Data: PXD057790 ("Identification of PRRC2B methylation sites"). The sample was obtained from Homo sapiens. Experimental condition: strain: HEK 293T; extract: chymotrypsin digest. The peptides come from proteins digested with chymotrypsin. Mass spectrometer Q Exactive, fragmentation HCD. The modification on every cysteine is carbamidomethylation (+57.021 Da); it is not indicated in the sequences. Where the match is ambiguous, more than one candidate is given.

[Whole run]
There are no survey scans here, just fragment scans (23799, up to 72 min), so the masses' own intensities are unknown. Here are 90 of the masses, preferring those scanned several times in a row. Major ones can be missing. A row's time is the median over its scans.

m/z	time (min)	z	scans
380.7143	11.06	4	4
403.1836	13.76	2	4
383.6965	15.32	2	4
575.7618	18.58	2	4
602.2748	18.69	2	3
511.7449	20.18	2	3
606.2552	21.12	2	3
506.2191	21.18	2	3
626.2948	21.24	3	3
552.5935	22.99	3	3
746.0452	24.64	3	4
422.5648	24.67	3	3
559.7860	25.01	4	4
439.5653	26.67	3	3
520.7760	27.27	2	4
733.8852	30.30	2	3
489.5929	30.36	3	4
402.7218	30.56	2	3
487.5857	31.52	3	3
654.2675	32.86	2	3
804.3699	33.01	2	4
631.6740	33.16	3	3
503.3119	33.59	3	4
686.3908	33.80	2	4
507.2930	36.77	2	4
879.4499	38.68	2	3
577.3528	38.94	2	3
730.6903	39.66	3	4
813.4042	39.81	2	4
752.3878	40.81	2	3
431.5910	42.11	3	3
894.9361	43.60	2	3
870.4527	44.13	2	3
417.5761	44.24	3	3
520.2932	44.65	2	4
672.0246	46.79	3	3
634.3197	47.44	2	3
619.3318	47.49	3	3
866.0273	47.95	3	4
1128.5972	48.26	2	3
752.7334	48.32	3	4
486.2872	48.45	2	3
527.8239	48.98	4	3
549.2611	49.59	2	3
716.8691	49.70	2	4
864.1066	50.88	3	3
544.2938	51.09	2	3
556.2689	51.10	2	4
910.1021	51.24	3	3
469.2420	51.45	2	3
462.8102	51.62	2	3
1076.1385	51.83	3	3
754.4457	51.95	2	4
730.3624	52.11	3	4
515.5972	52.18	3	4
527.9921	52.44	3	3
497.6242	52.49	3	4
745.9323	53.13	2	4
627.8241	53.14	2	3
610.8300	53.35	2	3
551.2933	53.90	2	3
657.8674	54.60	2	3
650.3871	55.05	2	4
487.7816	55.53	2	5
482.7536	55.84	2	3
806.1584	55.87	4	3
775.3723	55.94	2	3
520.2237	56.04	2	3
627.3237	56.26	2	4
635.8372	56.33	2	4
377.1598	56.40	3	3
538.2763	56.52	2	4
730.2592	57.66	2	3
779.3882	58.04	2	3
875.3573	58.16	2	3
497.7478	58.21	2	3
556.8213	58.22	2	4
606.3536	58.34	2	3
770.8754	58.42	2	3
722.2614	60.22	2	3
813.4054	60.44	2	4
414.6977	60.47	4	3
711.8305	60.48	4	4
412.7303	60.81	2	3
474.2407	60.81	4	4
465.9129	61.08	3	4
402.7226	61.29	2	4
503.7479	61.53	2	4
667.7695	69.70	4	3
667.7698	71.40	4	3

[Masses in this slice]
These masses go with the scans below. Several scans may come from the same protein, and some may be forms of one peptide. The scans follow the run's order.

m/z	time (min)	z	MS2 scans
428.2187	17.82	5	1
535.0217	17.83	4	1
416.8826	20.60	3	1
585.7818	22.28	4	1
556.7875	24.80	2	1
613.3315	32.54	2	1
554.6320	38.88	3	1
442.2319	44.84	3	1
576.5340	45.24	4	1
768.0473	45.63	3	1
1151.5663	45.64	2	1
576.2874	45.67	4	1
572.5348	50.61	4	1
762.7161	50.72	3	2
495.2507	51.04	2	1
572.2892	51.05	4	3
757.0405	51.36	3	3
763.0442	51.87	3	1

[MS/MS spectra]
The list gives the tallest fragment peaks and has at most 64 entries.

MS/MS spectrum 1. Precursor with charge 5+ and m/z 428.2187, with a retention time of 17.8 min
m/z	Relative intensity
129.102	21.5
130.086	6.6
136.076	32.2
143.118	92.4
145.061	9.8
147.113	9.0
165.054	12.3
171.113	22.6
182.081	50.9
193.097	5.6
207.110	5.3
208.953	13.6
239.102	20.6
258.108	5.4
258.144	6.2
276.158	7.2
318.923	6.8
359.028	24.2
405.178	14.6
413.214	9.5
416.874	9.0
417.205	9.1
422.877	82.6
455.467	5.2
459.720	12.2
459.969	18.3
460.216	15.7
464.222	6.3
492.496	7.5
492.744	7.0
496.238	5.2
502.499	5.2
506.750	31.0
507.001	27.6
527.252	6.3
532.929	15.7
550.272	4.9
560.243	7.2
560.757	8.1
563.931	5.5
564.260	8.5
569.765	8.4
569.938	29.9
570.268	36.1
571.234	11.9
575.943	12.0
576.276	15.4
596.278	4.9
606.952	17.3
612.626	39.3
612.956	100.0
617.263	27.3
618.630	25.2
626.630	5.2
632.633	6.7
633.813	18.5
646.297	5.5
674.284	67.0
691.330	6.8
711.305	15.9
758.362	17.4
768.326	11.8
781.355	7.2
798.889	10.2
Peptide: LGIQESKDSRSKEEHHEK
Confidence: 0.99
Marked peaks: a2 (143.12); y10+++ (422.88); y15+++ (618.63); b2 (171.11); y1-H2O (129.10); y10++ (633.81); y7-NH3++ (460.22); y13+++ (532.93); y14+++ iso1 (576.28); y7-H2O++ (459.72); y14+++ (575.94); y13++ (798.89); y3 (413.21); y1 (147.11); y2 (276.16); y11++ (691.33); y1-NH3 (130.09); y2-H2O (258.14); y3++ (207.11); y4 (550.27)
Further peaks fit a co-eluting peptide: SGDRSGGGY (2+), giving b2 (145.06); y1 (182.08); y2 (239.10); b6 (560.24); y6 (596.28); b7 (617.26); b8 (674.28); y7 (711.31); y8 (768.33)

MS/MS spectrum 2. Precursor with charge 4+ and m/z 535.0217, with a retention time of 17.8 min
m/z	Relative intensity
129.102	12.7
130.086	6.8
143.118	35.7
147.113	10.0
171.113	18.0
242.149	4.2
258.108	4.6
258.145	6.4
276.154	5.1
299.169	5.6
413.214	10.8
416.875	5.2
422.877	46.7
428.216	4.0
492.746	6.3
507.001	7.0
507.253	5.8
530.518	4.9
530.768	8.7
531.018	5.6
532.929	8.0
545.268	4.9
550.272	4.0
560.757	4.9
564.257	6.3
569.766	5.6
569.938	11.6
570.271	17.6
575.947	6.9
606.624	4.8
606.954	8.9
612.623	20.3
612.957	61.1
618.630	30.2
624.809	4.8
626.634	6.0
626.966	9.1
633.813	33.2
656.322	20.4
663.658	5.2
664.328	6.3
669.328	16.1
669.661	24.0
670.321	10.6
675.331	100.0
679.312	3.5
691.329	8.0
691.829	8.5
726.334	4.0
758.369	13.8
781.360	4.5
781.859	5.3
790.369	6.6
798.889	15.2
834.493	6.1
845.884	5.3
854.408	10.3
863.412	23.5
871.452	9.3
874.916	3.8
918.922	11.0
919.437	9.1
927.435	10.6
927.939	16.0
The same neutral mass as scan 1, in a different charge state and at about the same time. The peaks in common include scan 1's y4, y10++, y10+++, y11++, y13++, y13+++, y14+++ and y15+++.
Peptide: LGIQESKDSRSKEEHHEK
Confidence: 0.99
Marked peaks: y17+++ (675.33); y10+++ (422.88); a2 (143.12); y10++ (633.81); y15+++ (618.63); y14++ (863.41); y16+++ (656.32); b2 (171.11); y15++ iso1 (927.94); y13++ (798.89); y1-H2O (129.10); y15-NH3++ (918.92); y3 (413.21); y15++ (927.44); y1 (147.11); b8 (871.45); precursor-NH3++++ (530.77); y11++ iso1 (691.83); y11++ (691.33); y13+++ (532.93); y14+++ (575.95); y1-NH3 (130.09); y13-NH3++ (790.37); y2-H2O (258.15); b17+++ (664.33); GIQ internal (299.17); precursor-NH3++++ iso1 (531.02); y2 (276.15); precursor-H2O++++ (530.52); y10-H2O++ (624.81); QE internal (258.11); IQ internal (242.15); y4 (550.27); GIQE internal (428.22); y5 (679.31)

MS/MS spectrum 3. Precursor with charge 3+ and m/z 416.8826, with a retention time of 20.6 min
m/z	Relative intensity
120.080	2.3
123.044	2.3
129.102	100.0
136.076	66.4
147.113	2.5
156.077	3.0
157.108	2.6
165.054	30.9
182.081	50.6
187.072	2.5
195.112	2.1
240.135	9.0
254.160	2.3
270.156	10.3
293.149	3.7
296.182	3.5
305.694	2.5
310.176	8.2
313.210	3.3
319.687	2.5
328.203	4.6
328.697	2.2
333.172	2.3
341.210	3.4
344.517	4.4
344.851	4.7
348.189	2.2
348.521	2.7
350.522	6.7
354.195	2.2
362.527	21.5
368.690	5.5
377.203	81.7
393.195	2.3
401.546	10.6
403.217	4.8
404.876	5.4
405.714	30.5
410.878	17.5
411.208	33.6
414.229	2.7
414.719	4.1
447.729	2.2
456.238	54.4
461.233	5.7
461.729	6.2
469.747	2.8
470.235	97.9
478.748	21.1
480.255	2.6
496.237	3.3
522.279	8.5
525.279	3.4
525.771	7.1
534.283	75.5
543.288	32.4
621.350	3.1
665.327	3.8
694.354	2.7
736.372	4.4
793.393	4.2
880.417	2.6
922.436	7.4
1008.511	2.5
Peptide: RRPEVDGEKY
Confidence: 0.99
Marked peaks: b8++ (470.24); b6++ (377.20); b9++ (534.28); Y immonium (136.08); y1 (182.08); precursor-NH3+++ (411.21); b7++ (405.71); precursor-H2O+++ (410.88); b4++ (270.16); b4-NH3 (522.28); y2 (310.18); b8-NH3 (922.44); b9-NH3++ (525.77); b8-H2O++ (461.23); b6-NH3++ (368.69); b6-NH3 (736.37); b7-NH3 (793.39); y2-NH3 (293.15); b2-NH3 (296.18); b9-H2O++ (525.28); y4 (496.24); b2 (313.21); b5-NH3 (621.35); b2++ (157.11); b5++ (319.69); GE internal (187.07); RP internal (254.16)

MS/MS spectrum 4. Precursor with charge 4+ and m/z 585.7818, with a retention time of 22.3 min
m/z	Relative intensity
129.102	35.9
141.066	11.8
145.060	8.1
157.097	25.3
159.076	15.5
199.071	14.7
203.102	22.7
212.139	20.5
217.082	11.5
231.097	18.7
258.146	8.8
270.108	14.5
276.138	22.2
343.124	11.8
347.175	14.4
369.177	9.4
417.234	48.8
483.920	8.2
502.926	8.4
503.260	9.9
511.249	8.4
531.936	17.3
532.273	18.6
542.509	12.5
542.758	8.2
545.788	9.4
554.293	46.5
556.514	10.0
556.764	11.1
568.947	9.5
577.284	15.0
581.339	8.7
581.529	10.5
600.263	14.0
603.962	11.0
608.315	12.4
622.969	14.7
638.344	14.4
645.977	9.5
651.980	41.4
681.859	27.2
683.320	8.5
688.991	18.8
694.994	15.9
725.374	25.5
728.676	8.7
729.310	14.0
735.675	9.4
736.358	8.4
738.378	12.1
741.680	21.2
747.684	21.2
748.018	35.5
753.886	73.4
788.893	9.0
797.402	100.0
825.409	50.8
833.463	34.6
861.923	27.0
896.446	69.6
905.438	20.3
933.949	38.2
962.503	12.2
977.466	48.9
Peptide: VGTESGSESGSSNAKEPKTRAGGF
Confidence: 0.99
Marked peaks: y16++ (797.40); y15++ (753.89); y20++ (977.47); y8++ (417.23); y20+++ (651.98); y19++ (933.95); a2 (129.10); y23+++ iso1 (748.02); y8 (833.46); y13++ (681.86); y17++ (861.92); y14++ (725.37); b2 (157.10); TE-CO internal (203.10); y23+++ (747.68); y18++ (905.44); TE internal (231.10); y16+++ iso1 (532.27); y16+++ (531.94); y21+++ (694.99); GT internal (159.08); y19+++ (622.97); ES-H2O internal (199.07); y12++ (638.34); b7-H2O (600.26); b8-H2O (729.31); y6 (608.32); y9 (962.50); GT-H2O internal (141.07); ES internal (217.08); y18+++ (603.96); precursor-NH3++++ (581.53); y15+++ iso1 (503.26); b4-H2O (369.18); y16-NH3++ (788.89); b3 (258.15); y22+++ (728.68); y15+++ (502.93); y14+++ (483.92); SG internal (145.06)

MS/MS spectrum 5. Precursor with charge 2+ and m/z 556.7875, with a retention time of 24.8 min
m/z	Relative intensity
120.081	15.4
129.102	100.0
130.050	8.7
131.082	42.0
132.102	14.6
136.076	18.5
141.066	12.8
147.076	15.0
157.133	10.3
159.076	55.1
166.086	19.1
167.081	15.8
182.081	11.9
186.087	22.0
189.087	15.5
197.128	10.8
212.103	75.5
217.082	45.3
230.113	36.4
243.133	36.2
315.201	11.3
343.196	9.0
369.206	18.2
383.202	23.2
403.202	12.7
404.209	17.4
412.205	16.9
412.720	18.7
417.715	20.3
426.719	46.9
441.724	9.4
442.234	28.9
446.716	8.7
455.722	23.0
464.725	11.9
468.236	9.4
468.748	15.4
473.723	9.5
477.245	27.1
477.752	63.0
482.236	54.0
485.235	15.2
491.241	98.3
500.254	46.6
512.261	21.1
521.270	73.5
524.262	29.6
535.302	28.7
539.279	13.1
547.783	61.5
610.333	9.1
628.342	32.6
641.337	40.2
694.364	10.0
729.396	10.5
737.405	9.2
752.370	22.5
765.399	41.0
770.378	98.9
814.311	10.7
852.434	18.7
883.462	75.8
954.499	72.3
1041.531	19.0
Peptide: ASALERHSEL
Confidence: 0.99
Marked peaks: y6 (770.38); b9++ (491.24); y7 (883.46); b3-H2O (212.10); y9++ (521.27); y8 (954.50); y8++ (477.75); precursor-H2O++ (547.78); b2 (159.08); b9-H2O++ (482.24); b8++ (426.72); SE internal (217.08); a2 (131.08); b7 (765.40); y5 (641.34); b3 (230.11); y2-H2O (243.13); b6 (628.34); y7++ (442.23); b7++ (383.20); y6-H2O (752.37); y9-H2O++ (512.26); b8-H2O++ (417.72); y9 (1041.53); b8 (852.43); SE-CO internal (189.09); y8-H2O++ (468.75); y4 (485.24); y1 (132.10); b2-H2O (141.07); a4 (315.20); a7 (737.41); b6-H2O (610.33); b4 (343.20)

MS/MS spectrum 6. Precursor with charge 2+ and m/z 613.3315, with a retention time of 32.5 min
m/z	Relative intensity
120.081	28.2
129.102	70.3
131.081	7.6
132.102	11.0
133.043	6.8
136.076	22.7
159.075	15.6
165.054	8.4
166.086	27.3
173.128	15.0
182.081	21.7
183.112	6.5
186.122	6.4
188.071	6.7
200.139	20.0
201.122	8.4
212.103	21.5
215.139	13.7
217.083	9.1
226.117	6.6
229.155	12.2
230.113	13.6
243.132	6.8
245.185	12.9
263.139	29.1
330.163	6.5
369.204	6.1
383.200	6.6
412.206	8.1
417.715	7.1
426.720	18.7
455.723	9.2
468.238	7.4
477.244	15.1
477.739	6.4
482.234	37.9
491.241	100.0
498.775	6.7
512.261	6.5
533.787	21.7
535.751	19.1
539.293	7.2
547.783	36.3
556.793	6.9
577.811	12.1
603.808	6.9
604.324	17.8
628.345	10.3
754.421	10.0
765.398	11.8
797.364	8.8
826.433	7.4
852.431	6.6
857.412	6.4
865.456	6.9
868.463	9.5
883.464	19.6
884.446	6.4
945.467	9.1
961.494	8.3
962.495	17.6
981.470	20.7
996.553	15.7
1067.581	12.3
Compared with scan 5, this peptide measures about 113.09 Da heavier. Shared peaks include that scan's b3, b6, b7, b7++, b8, b8++, b9++ and y1. Shifted by that mass, divided by the ion's charge: that scan's y5 to 754.42 (y6 here), y6 to 883.46 (y7 here), y7 to 996.55 (y8 here), y7++ to 498.78 (y8++ here), y8 to 1067.58 (y9 here).
Peptide: ASALERHSELL
Confidence: 0.99
Marked peaks: b9++ (491.24); b9-H2O++ (482.23); b10++ (547.78); b3-H2O (212.10); b9 (981.47); y7 (883.46); b8++ (426.72); precursor-H2O++ (604.32); y8 (996.55); b2 (159.08); LE-CO internal (215.14); b3 (230.11); y2 (245.19); y9 (1067.58); y10++ (577.81); b7 (765.40); y1 (132.10); b6 (628.35); y6 (754.42); SE internal (217.08); a2 (131.08); b8-H2O++ (417.72); y7-H2O (865.46); LE internal (243.13); y8++ (498.78); b8 (852.43); b7++ (383.20); SEL internal (330.16); y6-NH3++ (369.20)

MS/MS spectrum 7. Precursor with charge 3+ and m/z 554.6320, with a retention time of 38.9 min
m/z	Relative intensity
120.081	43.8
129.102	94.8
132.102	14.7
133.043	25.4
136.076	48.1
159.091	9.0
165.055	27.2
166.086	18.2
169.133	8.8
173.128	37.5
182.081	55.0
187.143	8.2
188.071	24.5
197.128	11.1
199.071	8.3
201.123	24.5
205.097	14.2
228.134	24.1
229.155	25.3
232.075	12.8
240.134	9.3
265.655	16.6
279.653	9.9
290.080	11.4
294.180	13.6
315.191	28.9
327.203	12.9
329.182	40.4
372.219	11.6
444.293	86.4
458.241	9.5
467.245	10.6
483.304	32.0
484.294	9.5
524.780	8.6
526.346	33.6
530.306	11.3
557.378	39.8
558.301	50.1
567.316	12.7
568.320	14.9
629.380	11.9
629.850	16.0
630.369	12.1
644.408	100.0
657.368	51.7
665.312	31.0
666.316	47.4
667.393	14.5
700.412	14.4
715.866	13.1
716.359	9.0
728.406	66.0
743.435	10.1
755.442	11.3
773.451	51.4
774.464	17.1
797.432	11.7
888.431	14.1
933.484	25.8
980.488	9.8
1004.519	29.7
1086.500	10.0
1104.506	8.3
Peptide: STRNVVACESIGRVL picked at isotope +1
Confidence: 0.99
Marked peaks: y6 (644.41); y4 (444.29); b7 (728.41); b6 (657.37); y7 (773.45); b5 (558.30); y5 (557.38); SI-CO internal (173.13); y9 (1004.52); y8 (933.48); C(cam) immonium (133.04); SI internal (201.12); y1 (132.10); a7 (700.41); b8 (888.43); b13++ (715.87); AC internal (232.08); CE internal (290.08); y7-H2O (755.44); a5 (530.31); y8++ (467.25); b10-H2O (1086.50); b5++ (279.65); y8-H2O++ (458.24); b10 (1104.51)

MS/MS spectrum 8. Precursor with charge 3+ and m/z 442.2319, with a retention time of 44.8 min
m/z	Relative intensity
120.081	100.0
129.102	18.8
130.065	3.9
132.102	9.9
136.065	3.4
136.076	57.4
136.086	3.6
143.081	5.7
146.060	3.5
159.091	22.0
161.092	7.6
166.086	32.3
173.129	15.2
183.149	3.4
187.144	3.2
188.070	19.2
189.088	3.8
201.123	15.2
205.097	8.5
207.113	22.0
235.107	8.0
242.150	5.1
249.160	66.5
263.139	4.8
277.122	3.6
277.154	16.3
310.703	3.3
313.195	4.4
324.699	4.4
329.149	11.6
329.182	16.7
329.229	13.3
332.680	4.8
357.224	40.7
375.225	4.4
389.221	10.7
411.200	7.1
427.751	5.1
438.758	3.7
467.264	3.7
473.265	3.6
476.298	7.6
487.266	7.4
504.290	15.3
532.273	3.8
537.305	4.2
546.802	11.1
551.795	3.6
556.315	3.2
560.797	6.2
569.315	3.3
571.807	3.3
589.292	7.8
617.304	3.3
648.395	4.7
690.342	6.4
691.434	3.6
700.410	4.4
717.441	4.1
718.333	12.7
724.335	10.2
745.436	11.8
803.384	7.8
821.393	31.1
Peptide: RTVFPSREFW
Confidence: 0.99
Marked peaks: F immonium (120.08); b3 (357.22); y6 (821.39); W immonium (159.09); b4 (504.29); a3 (329.23); y5 (724.34); y1 (205.10); y6-H2O (803.38); a4 (476.30); b8++ (487.27); y6++ (411.20); b9++ (560.80); b9-H2O++ (551.80); PSREF internal (617.30)

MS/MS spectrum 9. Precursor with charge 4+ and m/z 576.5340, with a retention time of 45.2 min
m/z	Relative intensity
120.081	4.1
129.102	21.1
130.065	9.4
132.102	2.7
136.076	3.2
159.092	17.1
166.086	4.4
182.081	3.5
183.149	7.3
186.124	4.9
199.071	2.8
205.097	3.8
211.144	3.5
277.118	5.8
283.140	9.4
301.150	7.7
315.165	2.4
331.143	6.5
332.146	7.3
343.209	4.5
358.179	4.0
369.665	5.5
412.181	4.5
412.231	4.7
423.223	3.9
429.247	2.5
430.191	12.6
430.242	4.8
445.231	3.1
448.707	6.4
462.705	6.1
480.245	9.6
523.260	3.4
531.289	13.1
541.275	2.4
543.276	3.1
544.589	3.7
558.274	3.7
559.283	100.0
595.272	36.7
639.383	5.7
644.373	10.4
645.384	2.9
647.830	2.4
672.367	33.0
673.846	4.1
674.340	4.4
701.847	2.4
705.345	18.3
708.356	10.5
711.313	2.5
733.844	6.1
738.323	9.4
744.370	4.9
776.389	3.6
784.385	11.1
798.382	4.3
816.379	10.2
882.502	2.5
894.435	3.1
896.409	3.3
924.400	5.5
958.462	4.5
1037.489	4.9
Peptide: RSVSELPIM(+15.99)HQDWLN(+0.98)GKEF
Confidence: 0.98
Marked peaks: b5 (559.28); y5 (595.27); b6 (672.37); b12++ (705.35); W immonium (159.09); a5 (531.29); N(+0.98)GKE internal (430.19); y13-CH4SO++ (784.39); y6 (708.36); a6 (644.37); y13++ (816.38); y4 (480.25); PIM(+15.99)HQD internal (738.32); N(+0.98)GK internal (301.15); LP-CO internal (183.15); y2-H2O (277.12); GK internal (186.12); b4 (430.24); b4-H2O (412.23); b3 (343.21); y1 (166.09); b13++ (798.38); F immonium (120.08); PIM(+15.99) internal (358.18); y3 (423.22); y13+++ (544.59); LP internal (211.14); y7 (894.44); y11++ (711.31); b8 (882.50); GKE internal (315.17); b11++ (647.83); b5-H2O (541.28)

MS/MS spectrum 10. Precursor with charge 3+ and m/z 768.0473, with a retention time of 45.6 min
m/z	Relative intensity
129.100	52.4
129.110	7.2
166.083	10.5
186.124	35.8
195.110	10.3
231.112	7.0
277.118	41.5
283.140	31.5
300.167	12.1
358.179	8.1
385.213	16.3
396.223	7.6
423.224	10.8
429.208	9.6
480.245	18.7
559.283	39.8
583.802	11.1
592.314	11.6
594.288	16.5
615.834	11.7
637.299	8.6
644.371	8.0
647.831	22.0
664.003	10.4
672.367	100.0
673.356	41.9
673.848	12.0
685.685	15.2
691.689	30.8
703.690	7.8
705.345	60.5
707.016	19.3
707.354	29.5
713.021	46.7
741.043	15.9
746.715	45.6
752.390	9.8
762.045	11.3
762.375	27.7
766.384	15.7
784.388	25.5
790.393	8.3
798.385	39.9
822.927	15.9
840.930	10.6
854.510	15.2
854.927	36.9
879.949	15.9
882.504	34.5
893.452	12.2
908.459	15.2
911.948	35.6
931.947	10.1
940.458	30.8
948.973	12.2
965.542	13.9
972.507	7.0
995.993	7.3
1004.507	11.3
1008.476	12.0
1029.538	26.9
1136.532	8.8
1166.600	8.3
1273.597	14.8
Against scan 9, this peptide measures about 0.99 Da lighter. The peaks in common include scan 9's b6, b8, b11++, b12++, b13++, y1, y3 and y4. Shifted by that mass: that scan's y5 to 594.29, y7 to 893.45.
Peptide: RSVSELPIM(+15.99)HQDWLNGKEF
Confidence: 0.99
Marked peaks: b6 (672.37); b12++ (705.35); precursor-CH4SO+++ (746.72); y2-H2O (277.12); b13++ (798.39); b5 (559.28); b14++ (854.93); GK internal (186.12); b15++ (911.95); b8 (882.50); b16++ (940.46); precursor-NH3+++ (762.38); b9 (1029.54); b11++ (647.83); y4 (480.25); y5 (594.29); b7++ (385.21); a8 (854.51); y10 (1273.60); b9-CH4SO (965.54); y7 (893.45); NGK internal (300.17); y8 (1008.48); b17++ (1004.51); precursor-H2O+++ (762.05); b10++ (583.80); y3 (423.22); y1 (166.08); b16-NH3++ (931.95); b7-NH3 (752.39); NGKE internal (429.21); y9 (1136.53); y10++ (637.30); b10 (1166.60); PIM(+15.99) internal (358.18); a6 (644.37); b17-NH3++ (995.99)

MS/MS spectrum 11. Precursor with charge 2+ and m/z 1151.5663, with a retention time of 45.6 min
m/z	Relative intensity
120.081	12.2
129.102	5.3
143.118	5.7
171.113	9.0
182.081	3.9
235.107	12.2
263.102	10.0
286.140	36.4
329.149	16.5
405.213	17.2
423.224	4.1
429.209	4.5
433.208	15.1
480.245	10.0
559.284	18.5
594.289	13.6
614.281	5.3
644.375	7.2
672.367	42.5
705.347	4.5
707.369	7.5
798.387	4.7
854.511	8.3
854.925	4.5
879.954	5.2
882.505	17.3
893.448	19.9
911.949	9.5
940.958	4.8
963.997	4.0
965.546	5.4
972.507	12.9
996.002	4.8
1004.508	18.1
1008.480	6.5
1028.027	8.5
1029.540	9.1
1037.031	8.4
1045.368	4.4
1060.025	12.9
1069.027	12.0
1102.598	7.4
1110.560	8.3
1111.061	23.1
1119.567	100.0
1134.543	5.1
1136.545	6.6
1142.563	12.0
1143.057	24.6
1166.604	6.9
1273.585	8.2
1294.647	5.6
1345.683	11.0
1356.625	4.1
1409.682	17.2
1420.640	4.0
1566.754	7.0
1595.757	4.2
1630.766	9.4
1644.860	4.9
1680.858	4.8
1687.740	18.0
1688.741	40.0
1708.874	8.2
Same neutral mass as scan 10, in a different charge state and at about the same time. The peaks in common include scan 10's b17++, y3, y4, y5, y7, y8, y9 and y10.
Peptide: RSVSELPIM(+15.99)HQDWLNGKEF
Confidence: 0.99
Marked peaks: precursor-CH4SO++ (1119.57); b6 (672.37); precursor-NH3++ (1143.06); y7 (893.45); b5 (559.28); b17++ (1004.51); b8 (882.51); y3-H2O (405.21); b12 (1409.68); y5 (594.29); b18-H2O++ (1060.03); F immonium (120.08); precursor-H2O++ (1142.56); b18++ (1069.03); b12-CH4SO (1345.68); y4 (480.25); b15++ (911.95); y13 (1630.77); b9 (1029.54); a8 (854.51); y10 (1273.59); y6 (707.37); b10-CH4SO (1102.60); a6 (644.38); b10 (1166.60); y9 (1136.55); y8 (1008.48); b11 (1294.65); b9-CH4SO (965.55); b17-NH3++ (996.00); b13++ (798.39); b12++ (705.35); b14++ (854.93); NGKE internal (429.21); b13 (1595.76); y3 (423.22); y11-CH4SO (1356.63); y11 (1420.64)

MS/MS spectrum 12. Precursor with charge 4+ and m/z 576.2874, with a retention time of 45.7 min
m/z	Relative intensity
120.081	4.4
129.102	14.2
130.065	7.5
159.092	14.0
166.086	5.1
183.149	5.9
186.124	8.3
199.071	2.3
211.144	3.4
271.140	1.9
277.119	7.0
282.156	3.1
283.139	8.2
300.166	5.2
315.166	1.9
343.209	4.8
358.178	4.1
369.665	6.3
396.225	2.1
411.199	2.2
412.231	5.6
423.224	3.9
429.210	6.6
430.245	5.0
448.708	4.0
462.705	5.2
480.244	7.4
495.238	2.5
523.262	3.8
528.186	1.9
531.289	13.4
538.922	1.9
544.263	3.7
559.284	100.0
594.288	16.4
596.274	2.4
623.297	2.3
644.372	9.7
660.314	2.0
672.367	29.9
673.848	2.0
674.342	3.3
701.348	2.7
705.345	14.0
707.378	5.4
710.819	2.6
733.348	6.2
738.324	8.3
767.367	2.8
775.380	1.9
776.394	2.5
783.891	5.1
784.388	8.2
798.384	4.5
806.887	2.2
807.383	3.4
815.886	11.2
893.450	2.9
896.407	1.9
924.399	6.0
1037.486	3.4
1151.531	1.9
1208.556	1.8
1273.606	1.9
Same neutral mass as scan 10, at another charge and at about the same time. Recurring here: scan 10's b12++, b13++, y1, y3, y4, y5, y7 and y10.
Peptide: RSVSELPIM(+15.99)HQDWLNGKEF
Confidence: 0.98
Marked peaks: b5 (559.28); b6 (672.37); y5 (594.29); W immonium (159.09); b12++ (705.35); a5 (531.29); y13++ (815.89); a6 (644.37); PIM(+15.99)HQD internal (738.32); GK internal (186.12); y13-CH4SO++ iso1 (784.39); y4 (480.24); y2-H2O (277.12); NGKE internal (429.21); LP-CO internal (183.15); b4-H2O (412.23); y6 (707.38); NGK internal (300.17); y1 (166.09); y13-CH4SO++ (783.89); b4 (430.25); b3 (343.21); b13++ (798.38); F immonium (120.08); PIM(+15.99) internal (358.18); y3 (423.22); y13+++ (544.26); y13-H2O++ iso1 (807.38); LP internal (211.14); y7 (893.45); y12++ (767.37); y11++ (710.82); PIM(+15.99)H internal (495.24); PIM(+15.99)HQ internal (623.30); y13-H2O++ (806.89); y10 (1273.61); GKE internal (315.17); M(+15.99)HQD internal (528.19); b5-H2O++ (271.14)

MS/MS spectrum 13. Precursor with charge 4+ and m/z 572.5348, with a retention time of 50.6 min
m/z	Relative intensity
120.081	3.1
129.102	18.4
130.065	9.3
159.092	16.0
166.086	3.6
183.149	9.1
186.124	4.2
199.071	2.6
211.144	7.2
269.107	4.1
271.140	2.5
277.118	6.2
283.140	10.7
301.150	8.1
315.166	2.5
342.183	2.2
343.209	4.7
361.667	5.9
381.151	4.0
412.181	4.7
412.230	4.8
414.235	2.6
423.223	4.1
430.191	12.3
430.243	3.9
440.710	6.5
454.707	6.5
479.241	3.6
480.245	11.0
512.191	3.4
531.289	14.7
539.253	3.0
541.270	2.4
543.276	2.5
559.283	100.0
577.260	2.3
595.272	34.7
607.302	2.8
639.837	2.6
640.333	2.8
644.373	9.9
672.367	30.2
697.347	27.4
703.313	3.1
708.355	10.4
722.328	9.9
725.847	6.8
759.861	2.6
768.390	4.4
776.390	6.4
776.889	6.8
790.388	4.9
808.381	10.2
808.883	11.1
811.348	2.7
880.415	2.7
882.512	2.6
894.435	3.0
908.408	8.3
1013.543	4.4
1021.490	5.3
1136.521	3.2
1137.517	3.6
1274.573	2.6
Relative to scan 9, the neutral mass is about 16.00 Da lighter. The peaks in common include scan 9's b6, b8, y1, y3, y4, y5, y6 and y7. Shifted by that mass, divided by the ion's charge: scan 9's b11++ to 639.84, b12++ to 697.35, b13++ to 790.39, y11++ to 703.31, y13++ to 808.38.
Peptide: RSVSELPIMHQDWLN(+0.98)GKEF
Confidence: 0.99
Marked peaks: b5 (559.28); y5 (595.27); b6 (672.37); b12++ (697.35); W immonium (159.09); a5 (531.29); N(+0.98)GKE internal (430.19); y13++ iso1 (808.88); y4 (480.25); y6 (708.36); y13++ (808.38); a6 (644.37); PIMHQD internal (722.33); LP-CO internal (183.15); N(+0.98)GK internal (301.15); LP internal (211.14); y2-H2O (277.12); b13++ (790.39); b4-H2O (412.23); b3 (343.21); b9 (1013.54); GK internal (186.12); MH internal (269.11); y3 (423.22); HQD internal (381.15); b4 (430.24); y9 (1137.52); PIMH internal (479.24); y1 (166.09); MHQD internal (512.19); y11++ (703.31); F immonium (120.08); y7 (894.44); y13+++ (539.25); b11++ iso1 (640.33); PIMHQ internal (607.30); y12++ (759.86); y10 (1274.57); b11++ (639.84); b8 (882.51); LN(+0.98)GK internal (414.24); GKE internal (315.17); b5-H2O++ (271.14); b5-H2O (541.27); y5-H2O (577.26); PIM internal (342.18)

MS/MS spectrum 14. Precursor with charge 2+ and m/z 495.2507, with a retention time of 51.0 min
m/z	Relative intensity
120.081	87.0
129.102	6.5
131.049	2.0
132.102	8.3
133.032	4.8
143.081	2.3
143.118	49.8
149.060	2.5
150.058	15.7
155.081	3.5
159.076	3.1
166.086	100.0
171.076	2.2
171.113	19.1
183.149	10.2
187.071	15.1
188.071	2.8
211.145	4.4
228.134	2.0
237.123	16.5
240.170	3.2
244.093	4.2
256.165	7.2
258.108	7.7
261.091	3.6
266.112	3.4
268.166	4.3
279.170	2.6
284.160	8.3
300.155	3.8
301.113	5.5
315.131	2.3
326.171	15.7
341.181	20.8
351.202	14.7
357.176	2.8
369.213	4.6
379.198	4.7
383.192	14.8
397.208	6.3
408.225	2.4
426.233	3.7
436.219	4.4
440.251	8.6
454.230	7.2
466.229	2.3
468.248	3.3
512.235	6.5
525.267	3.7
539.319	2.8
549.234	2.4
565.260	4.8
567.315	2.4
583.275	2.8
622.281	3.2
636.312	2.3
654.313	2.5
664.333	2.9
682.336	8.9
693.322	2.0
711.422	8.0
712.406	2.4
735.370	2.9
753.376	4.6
Peptide: GIEGPIDAAF
Confidence: 0.99
Marked peaks: y1 (166.09); F immonium (120.08); a2 (143.12); b2 (171.11); y2 (237.12); PID internal (326.17); EG internal (187.07); GPID internal (383.19); PI-CO internal (183.15); b7 (682.34); DAA internal (258.11); b5 (454.23); IEGP internal (397.21); b8 (753.38); b5-H2O (436.22); PI internal (211.15); GPI internal (268.17); b3 (300.16); a5 (426.23); GP internal (155.08); PIDAA internal (468.25); EG-CO internal (159.08); b7-H2O (664.33); b8-H2O (735.37); a6 (539.32); b4 (357.18); b6 (567.32); AA internal (143.08)

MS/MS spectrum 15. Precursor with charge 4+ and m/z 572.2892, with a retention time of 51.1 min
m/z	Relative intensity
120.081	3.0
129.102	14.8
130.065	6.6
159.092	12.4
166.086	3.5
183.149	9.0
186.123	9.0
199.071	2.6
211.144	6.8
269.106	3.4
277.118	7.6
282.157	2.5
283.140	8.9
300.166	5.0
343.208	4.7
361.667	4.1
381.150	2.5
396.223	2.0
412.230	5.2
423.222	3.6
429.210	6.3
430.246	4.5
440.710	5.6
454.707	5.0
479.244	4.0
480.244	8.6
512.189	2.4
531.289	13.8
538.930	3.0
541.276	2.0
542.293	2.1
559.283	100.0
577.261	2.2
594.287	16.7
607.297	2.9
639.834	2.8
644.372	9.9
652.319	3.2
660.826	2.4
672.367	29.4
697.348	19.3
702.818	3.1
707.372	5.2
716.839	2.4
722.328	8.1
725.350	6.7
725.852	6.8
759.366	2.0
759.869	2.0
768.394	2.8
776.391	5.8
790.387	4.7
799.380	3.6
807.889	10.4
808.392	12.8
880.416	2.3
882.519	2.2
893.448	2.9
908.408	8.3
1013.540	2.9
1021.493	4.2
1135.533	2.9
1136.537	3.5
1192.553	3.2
Compared with scan 13, this peptide measures about 0.98 Da lighter. The peaks in common include that scan's b6, b9, b11++, b12++, b13++, y1, y3 and y4. Moved by the same mass, divided by the ion's charge: that scan's y5 to 594.29, y6 to 707.37, y7 to 893.45, y9 to 1136.54, y11++ to 702.82.
Peptide: RSVSELPIMHQDWLNGKEF
Confidence: 0.99
Marked peaks: b5 (559.28); b6 (672.37); b12++ (697.35); y5 (594.29); a5 (531.29); y13++ iso1 (808.39); W immonium (159.09); y13++ (807.89); a6 (644.37); GK internal (186.12); LP-CO internal (183.15); y4 (480.24); PIMHQD internal (722.33); y2-H2O (277.12); LP internal (211.14); NGKE internal (429.21); b4-H2O (412.23); y6 (707.37); NGK internal (300.17); b13++ (790.39); b3 (343.21); PIMH internal (479.24); y3 (423.22); y13-NH3++ (799.38); y9 (1136.54); y1 (166.09); MH internal (269.11); y11++ (702.82); y13+++ (538.93); F immonium (120.08); PIMHQ internal (607.30); b9 (1013.54); y7 (893.45); b11++ (639.83); HQD internal (381.15); MHQD internal (512.19); y5-NH3 (577.26); y12++ iso1 (759.87); b5-H2O (541.28); y12++ (759.37)

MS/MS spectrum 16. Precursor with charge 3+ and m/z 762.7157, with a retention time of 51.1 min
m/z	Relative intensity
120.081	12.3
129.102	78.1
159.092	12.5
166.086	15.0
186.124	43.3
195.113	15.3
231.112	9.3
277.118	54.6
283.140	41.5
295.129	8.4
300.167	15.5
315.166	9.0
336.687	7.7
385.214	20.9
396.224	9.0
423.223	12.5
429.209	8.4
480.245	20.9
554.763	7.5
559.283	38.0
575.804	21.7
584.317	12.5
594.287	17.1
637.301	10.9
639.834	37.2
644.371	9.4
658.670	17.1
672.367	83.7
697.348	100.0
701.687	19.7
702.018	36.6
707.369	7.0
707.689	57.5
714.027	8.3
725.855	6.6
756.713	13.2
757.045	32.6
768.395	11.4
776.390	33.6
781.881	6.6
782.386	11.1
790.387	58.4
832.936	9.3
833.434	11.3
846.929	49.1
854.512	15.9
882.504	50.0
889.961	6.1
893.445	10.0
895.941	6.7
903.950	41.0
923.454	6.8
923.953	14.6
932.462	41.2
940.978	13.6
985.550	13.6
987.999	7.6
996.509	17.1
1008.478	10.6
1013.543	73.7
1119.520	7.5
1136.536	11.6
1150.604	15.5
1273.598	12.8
Same neutral mass as scan 15, at another charge and at about the same time. The peaks in common include that scan's b13++, y1, y3, y4, y5, y6, y7 and y9.
Peptide: RSVSELPIMHQDWLNGKEF
Confidence: 0.99
Marked peaks: b12++ (697.35); b6 (672.37); b9 (1013.54); b13++ (790.39); y2-H2O (277.12); b8 (882.50); b14++ (846.93); GK internal (186.12); b16++ (932.46); b15++ (903.95); b5 (559.28); b11++ (639.83); precursor-NH3+++ (757.05); b10++ (575.80); b7++ (385.21); y4 (480.25); y5 (594.29); b17++ (996.51); a8 (854.51); NGK internal (300.17); b10 (1150.60); y1 (166.09); b16-NH3++ (923.95); a9 (985.55); precursor-H2O+++ (756.71); y10 (1273.60); y3 (423.22); W immonium (159.09); F immonium (120.08); y9 (1136.54); b13-NH3++ iso1 (782.39); y10++ (637.30); y8 (1008.48); y7 (893.45); a6 (644.37); GKE internal (315.17); NGKE internal (429.21); y2 (295.13); b6++ (336.69); b17-NH3++ (988.00); y9-NH3 (1119.52); y6 (707.37); b16-H2O++ (923.45); b13-NH3++ (781.88)

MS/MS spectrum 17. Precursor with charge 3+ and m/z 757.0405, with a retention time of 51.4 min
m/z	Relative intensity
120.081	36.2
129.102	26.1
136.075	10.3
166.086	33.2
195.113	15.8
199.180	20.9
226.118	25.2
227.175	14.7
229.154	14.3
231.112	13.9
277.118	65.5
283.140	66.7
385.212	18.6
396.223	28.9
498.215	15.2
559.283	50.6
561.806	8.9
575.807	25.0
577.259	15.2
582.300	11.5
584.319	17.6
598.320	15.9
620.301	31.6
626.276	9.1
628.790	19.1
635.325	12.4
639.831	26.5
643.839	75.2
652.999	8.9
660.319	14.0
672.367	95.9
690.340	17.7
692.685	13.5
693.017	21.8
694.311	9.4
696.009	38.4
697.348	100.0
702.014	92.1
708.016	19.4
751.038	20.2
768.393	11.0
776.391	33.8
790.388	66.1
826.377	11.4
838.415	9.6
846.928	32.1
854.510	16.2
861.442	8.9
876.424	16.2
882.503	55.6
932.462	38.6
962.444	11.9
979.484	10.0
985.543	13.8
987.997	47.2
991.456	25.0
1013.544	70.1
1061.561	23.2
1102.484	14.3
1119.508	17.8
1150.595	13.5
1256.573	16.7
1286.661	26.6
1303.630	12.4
Against scan 16, this peptide measures about 17.03 Da lighter. Recurring here: that scan's b9, b10, b10++, b11++, b12++, b13++, b14++ and y1. Moved by the same mass, divided by the ion's charge: that scan's b17++ to 988.00, y5 to 577.26, y6 to 690.34, y7 to 876.42, y8 to 991.46.
Peptide: RSVSELPIMHQDWLN(-17.03)GKEF
Confidence: 0.70
Marked peaks: b12++ (697.35); b6 (672.37); b9 (1013.54); N(-17.03)GK internal (283.14); b13++ (790.39); y2-H2O (277.12); b8 (882.50); b5 (559.28); b17++ (988.00); F immonium (120.08); y1 (166.09); b14++ (846.93); LN(-17.03)GK internal (396.22); b11++ (639.83); y8 (991.46); b10++ (575.81); precursor-H2O+++ (751.04); y10++ (628.79); b7++ (385.21); y9 (1119.51); y6 (690.34); y10 (1256.57); a8 (854.51); y7 (876.42); y5 (577.26); y9-NH3 (1102.48); a9 (985.54); b10 (1150.60); b17-NH3++ (979.48); b14-NH3++ (838.42); y11++ (694.31)

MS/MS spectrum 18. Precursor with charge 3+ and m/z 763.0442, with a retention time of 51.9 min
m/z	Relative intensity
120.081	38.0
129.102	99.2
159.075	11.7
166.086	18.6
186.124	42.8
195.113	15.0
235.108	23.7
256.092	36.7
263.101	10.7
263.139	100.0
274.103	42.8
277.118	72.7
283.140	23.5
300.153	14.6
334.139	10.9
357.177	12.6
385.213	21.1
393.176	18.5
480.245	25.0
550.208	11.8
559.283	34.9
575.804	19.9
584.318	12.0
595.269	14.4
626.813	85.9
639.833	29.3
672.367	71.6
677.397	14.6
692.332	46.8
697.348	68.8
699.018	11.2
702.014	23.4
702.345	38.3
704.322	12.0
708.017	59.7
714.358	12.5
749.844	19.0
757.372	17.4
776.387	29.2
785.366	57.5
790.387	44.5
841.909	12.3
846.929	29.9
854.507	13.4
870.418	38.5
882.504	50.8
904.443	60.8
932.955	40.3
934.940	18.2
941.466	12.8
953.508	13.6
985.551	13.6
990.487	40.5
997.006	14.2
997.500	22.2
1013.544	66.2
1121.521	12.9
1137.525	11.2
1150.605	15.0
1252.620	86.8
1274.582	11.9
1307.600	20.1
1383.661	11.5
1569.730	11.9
Same neutral mass as scan 13, in a different charge state. The peaks in common include scan 13's b11++, b12++, b13++, y1, y4, y5, y9 and y10.
Peptide: RSVSELPIMHQDWLN(+0.98)GKEF
Confidence: 0.99
Marked peaks: y2-H2O (277.12); b6 (672.37); b12++ (697.35); b9 (1013.54); b15++ (904.44); b8 (882.50); b13++ (790.39); b16++ (932.96); F immonium (120.08); b5 (559.28); b14++ (846.93); b11++ (639.83); y4 (480.25); b17++ iso1 (997.50); b7++ (385.21); b10++ (575.80); y1 (166.09); precursor-NH3+++ (757.37); b10 (1150.61); y5 (595.27); b17++ (997.01); a9 (985.55); a8 (854.51); y10 (1274.58); y9 (1137.53)

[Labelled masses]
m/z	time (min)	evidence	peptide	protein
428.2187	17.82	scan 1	LGIQESKDSRSKEEHHEK	MRPS28
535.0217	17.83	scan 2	LGIQESKDSRSKEEHHEK	MRPS28
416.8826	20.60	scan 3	RRPEVDGEKY	MRPS28
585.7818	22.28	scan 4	VGTESGSESGSSNAKEPKTRAGGF	MRPS28
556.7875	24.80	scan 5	ASALERHSEL	MRPS28
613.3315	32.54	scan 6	ASALERHSELL	MRPS28
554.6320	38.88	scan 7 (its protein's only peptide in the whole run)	STRNVVACESIGRVL picked at isotope +1	MRPL18 (rests on one peptide)
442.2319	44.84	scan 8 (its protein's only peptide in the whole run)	RTVFPSREFW	MRPL18 (rests on one peptide)
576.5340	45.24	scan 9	RSVSELPIM(+15.99)HQDWLN(+0.98)GKEF	-
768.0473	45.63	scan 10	RSVSELPIM(+15.99)HQDWLNGKEF	-
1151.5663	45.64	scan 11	RSVSELPIM(+15.99)HQDWLNGKEF	-
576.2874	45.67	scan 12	RSVSELPIM(+15.99)HQDWLNGKEF	-
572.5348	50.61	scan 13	RSVSELPIMHQDWLN(+0.98)GKEF	-
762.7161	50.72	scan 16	RSVSELPIMHQDWLNGKEF	-
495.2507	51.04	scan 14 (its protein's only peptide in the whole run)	GIEGPIDAAF	VTN (rests on one peptide)
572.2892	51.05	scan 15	RSVSELPIMHQDWLNGKEF	-
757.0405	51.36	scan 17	RSVSELPIMHQDWLN(-17.03)GKEF (uncertain)	-
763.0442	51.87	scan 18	RSVSELPIMHQDWLN(+0.98)GKEF	-

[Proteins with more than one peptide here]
- Scans 1, 2, 3, 4, 5 and 6: 5 peptides of Small ribosomal subunit protein bS1m (MRPS28, Q9Y2Q9). These scans cover residues 29-63, 125-134 and 170-187 of its 187 residues.
- Scans 7 and 8: 2 peptides of Large ribosomal subunit protein uL18m (MRPL18, Q9H0U6). These scans cover residues 69-78 and 118-132 of its 180 residues.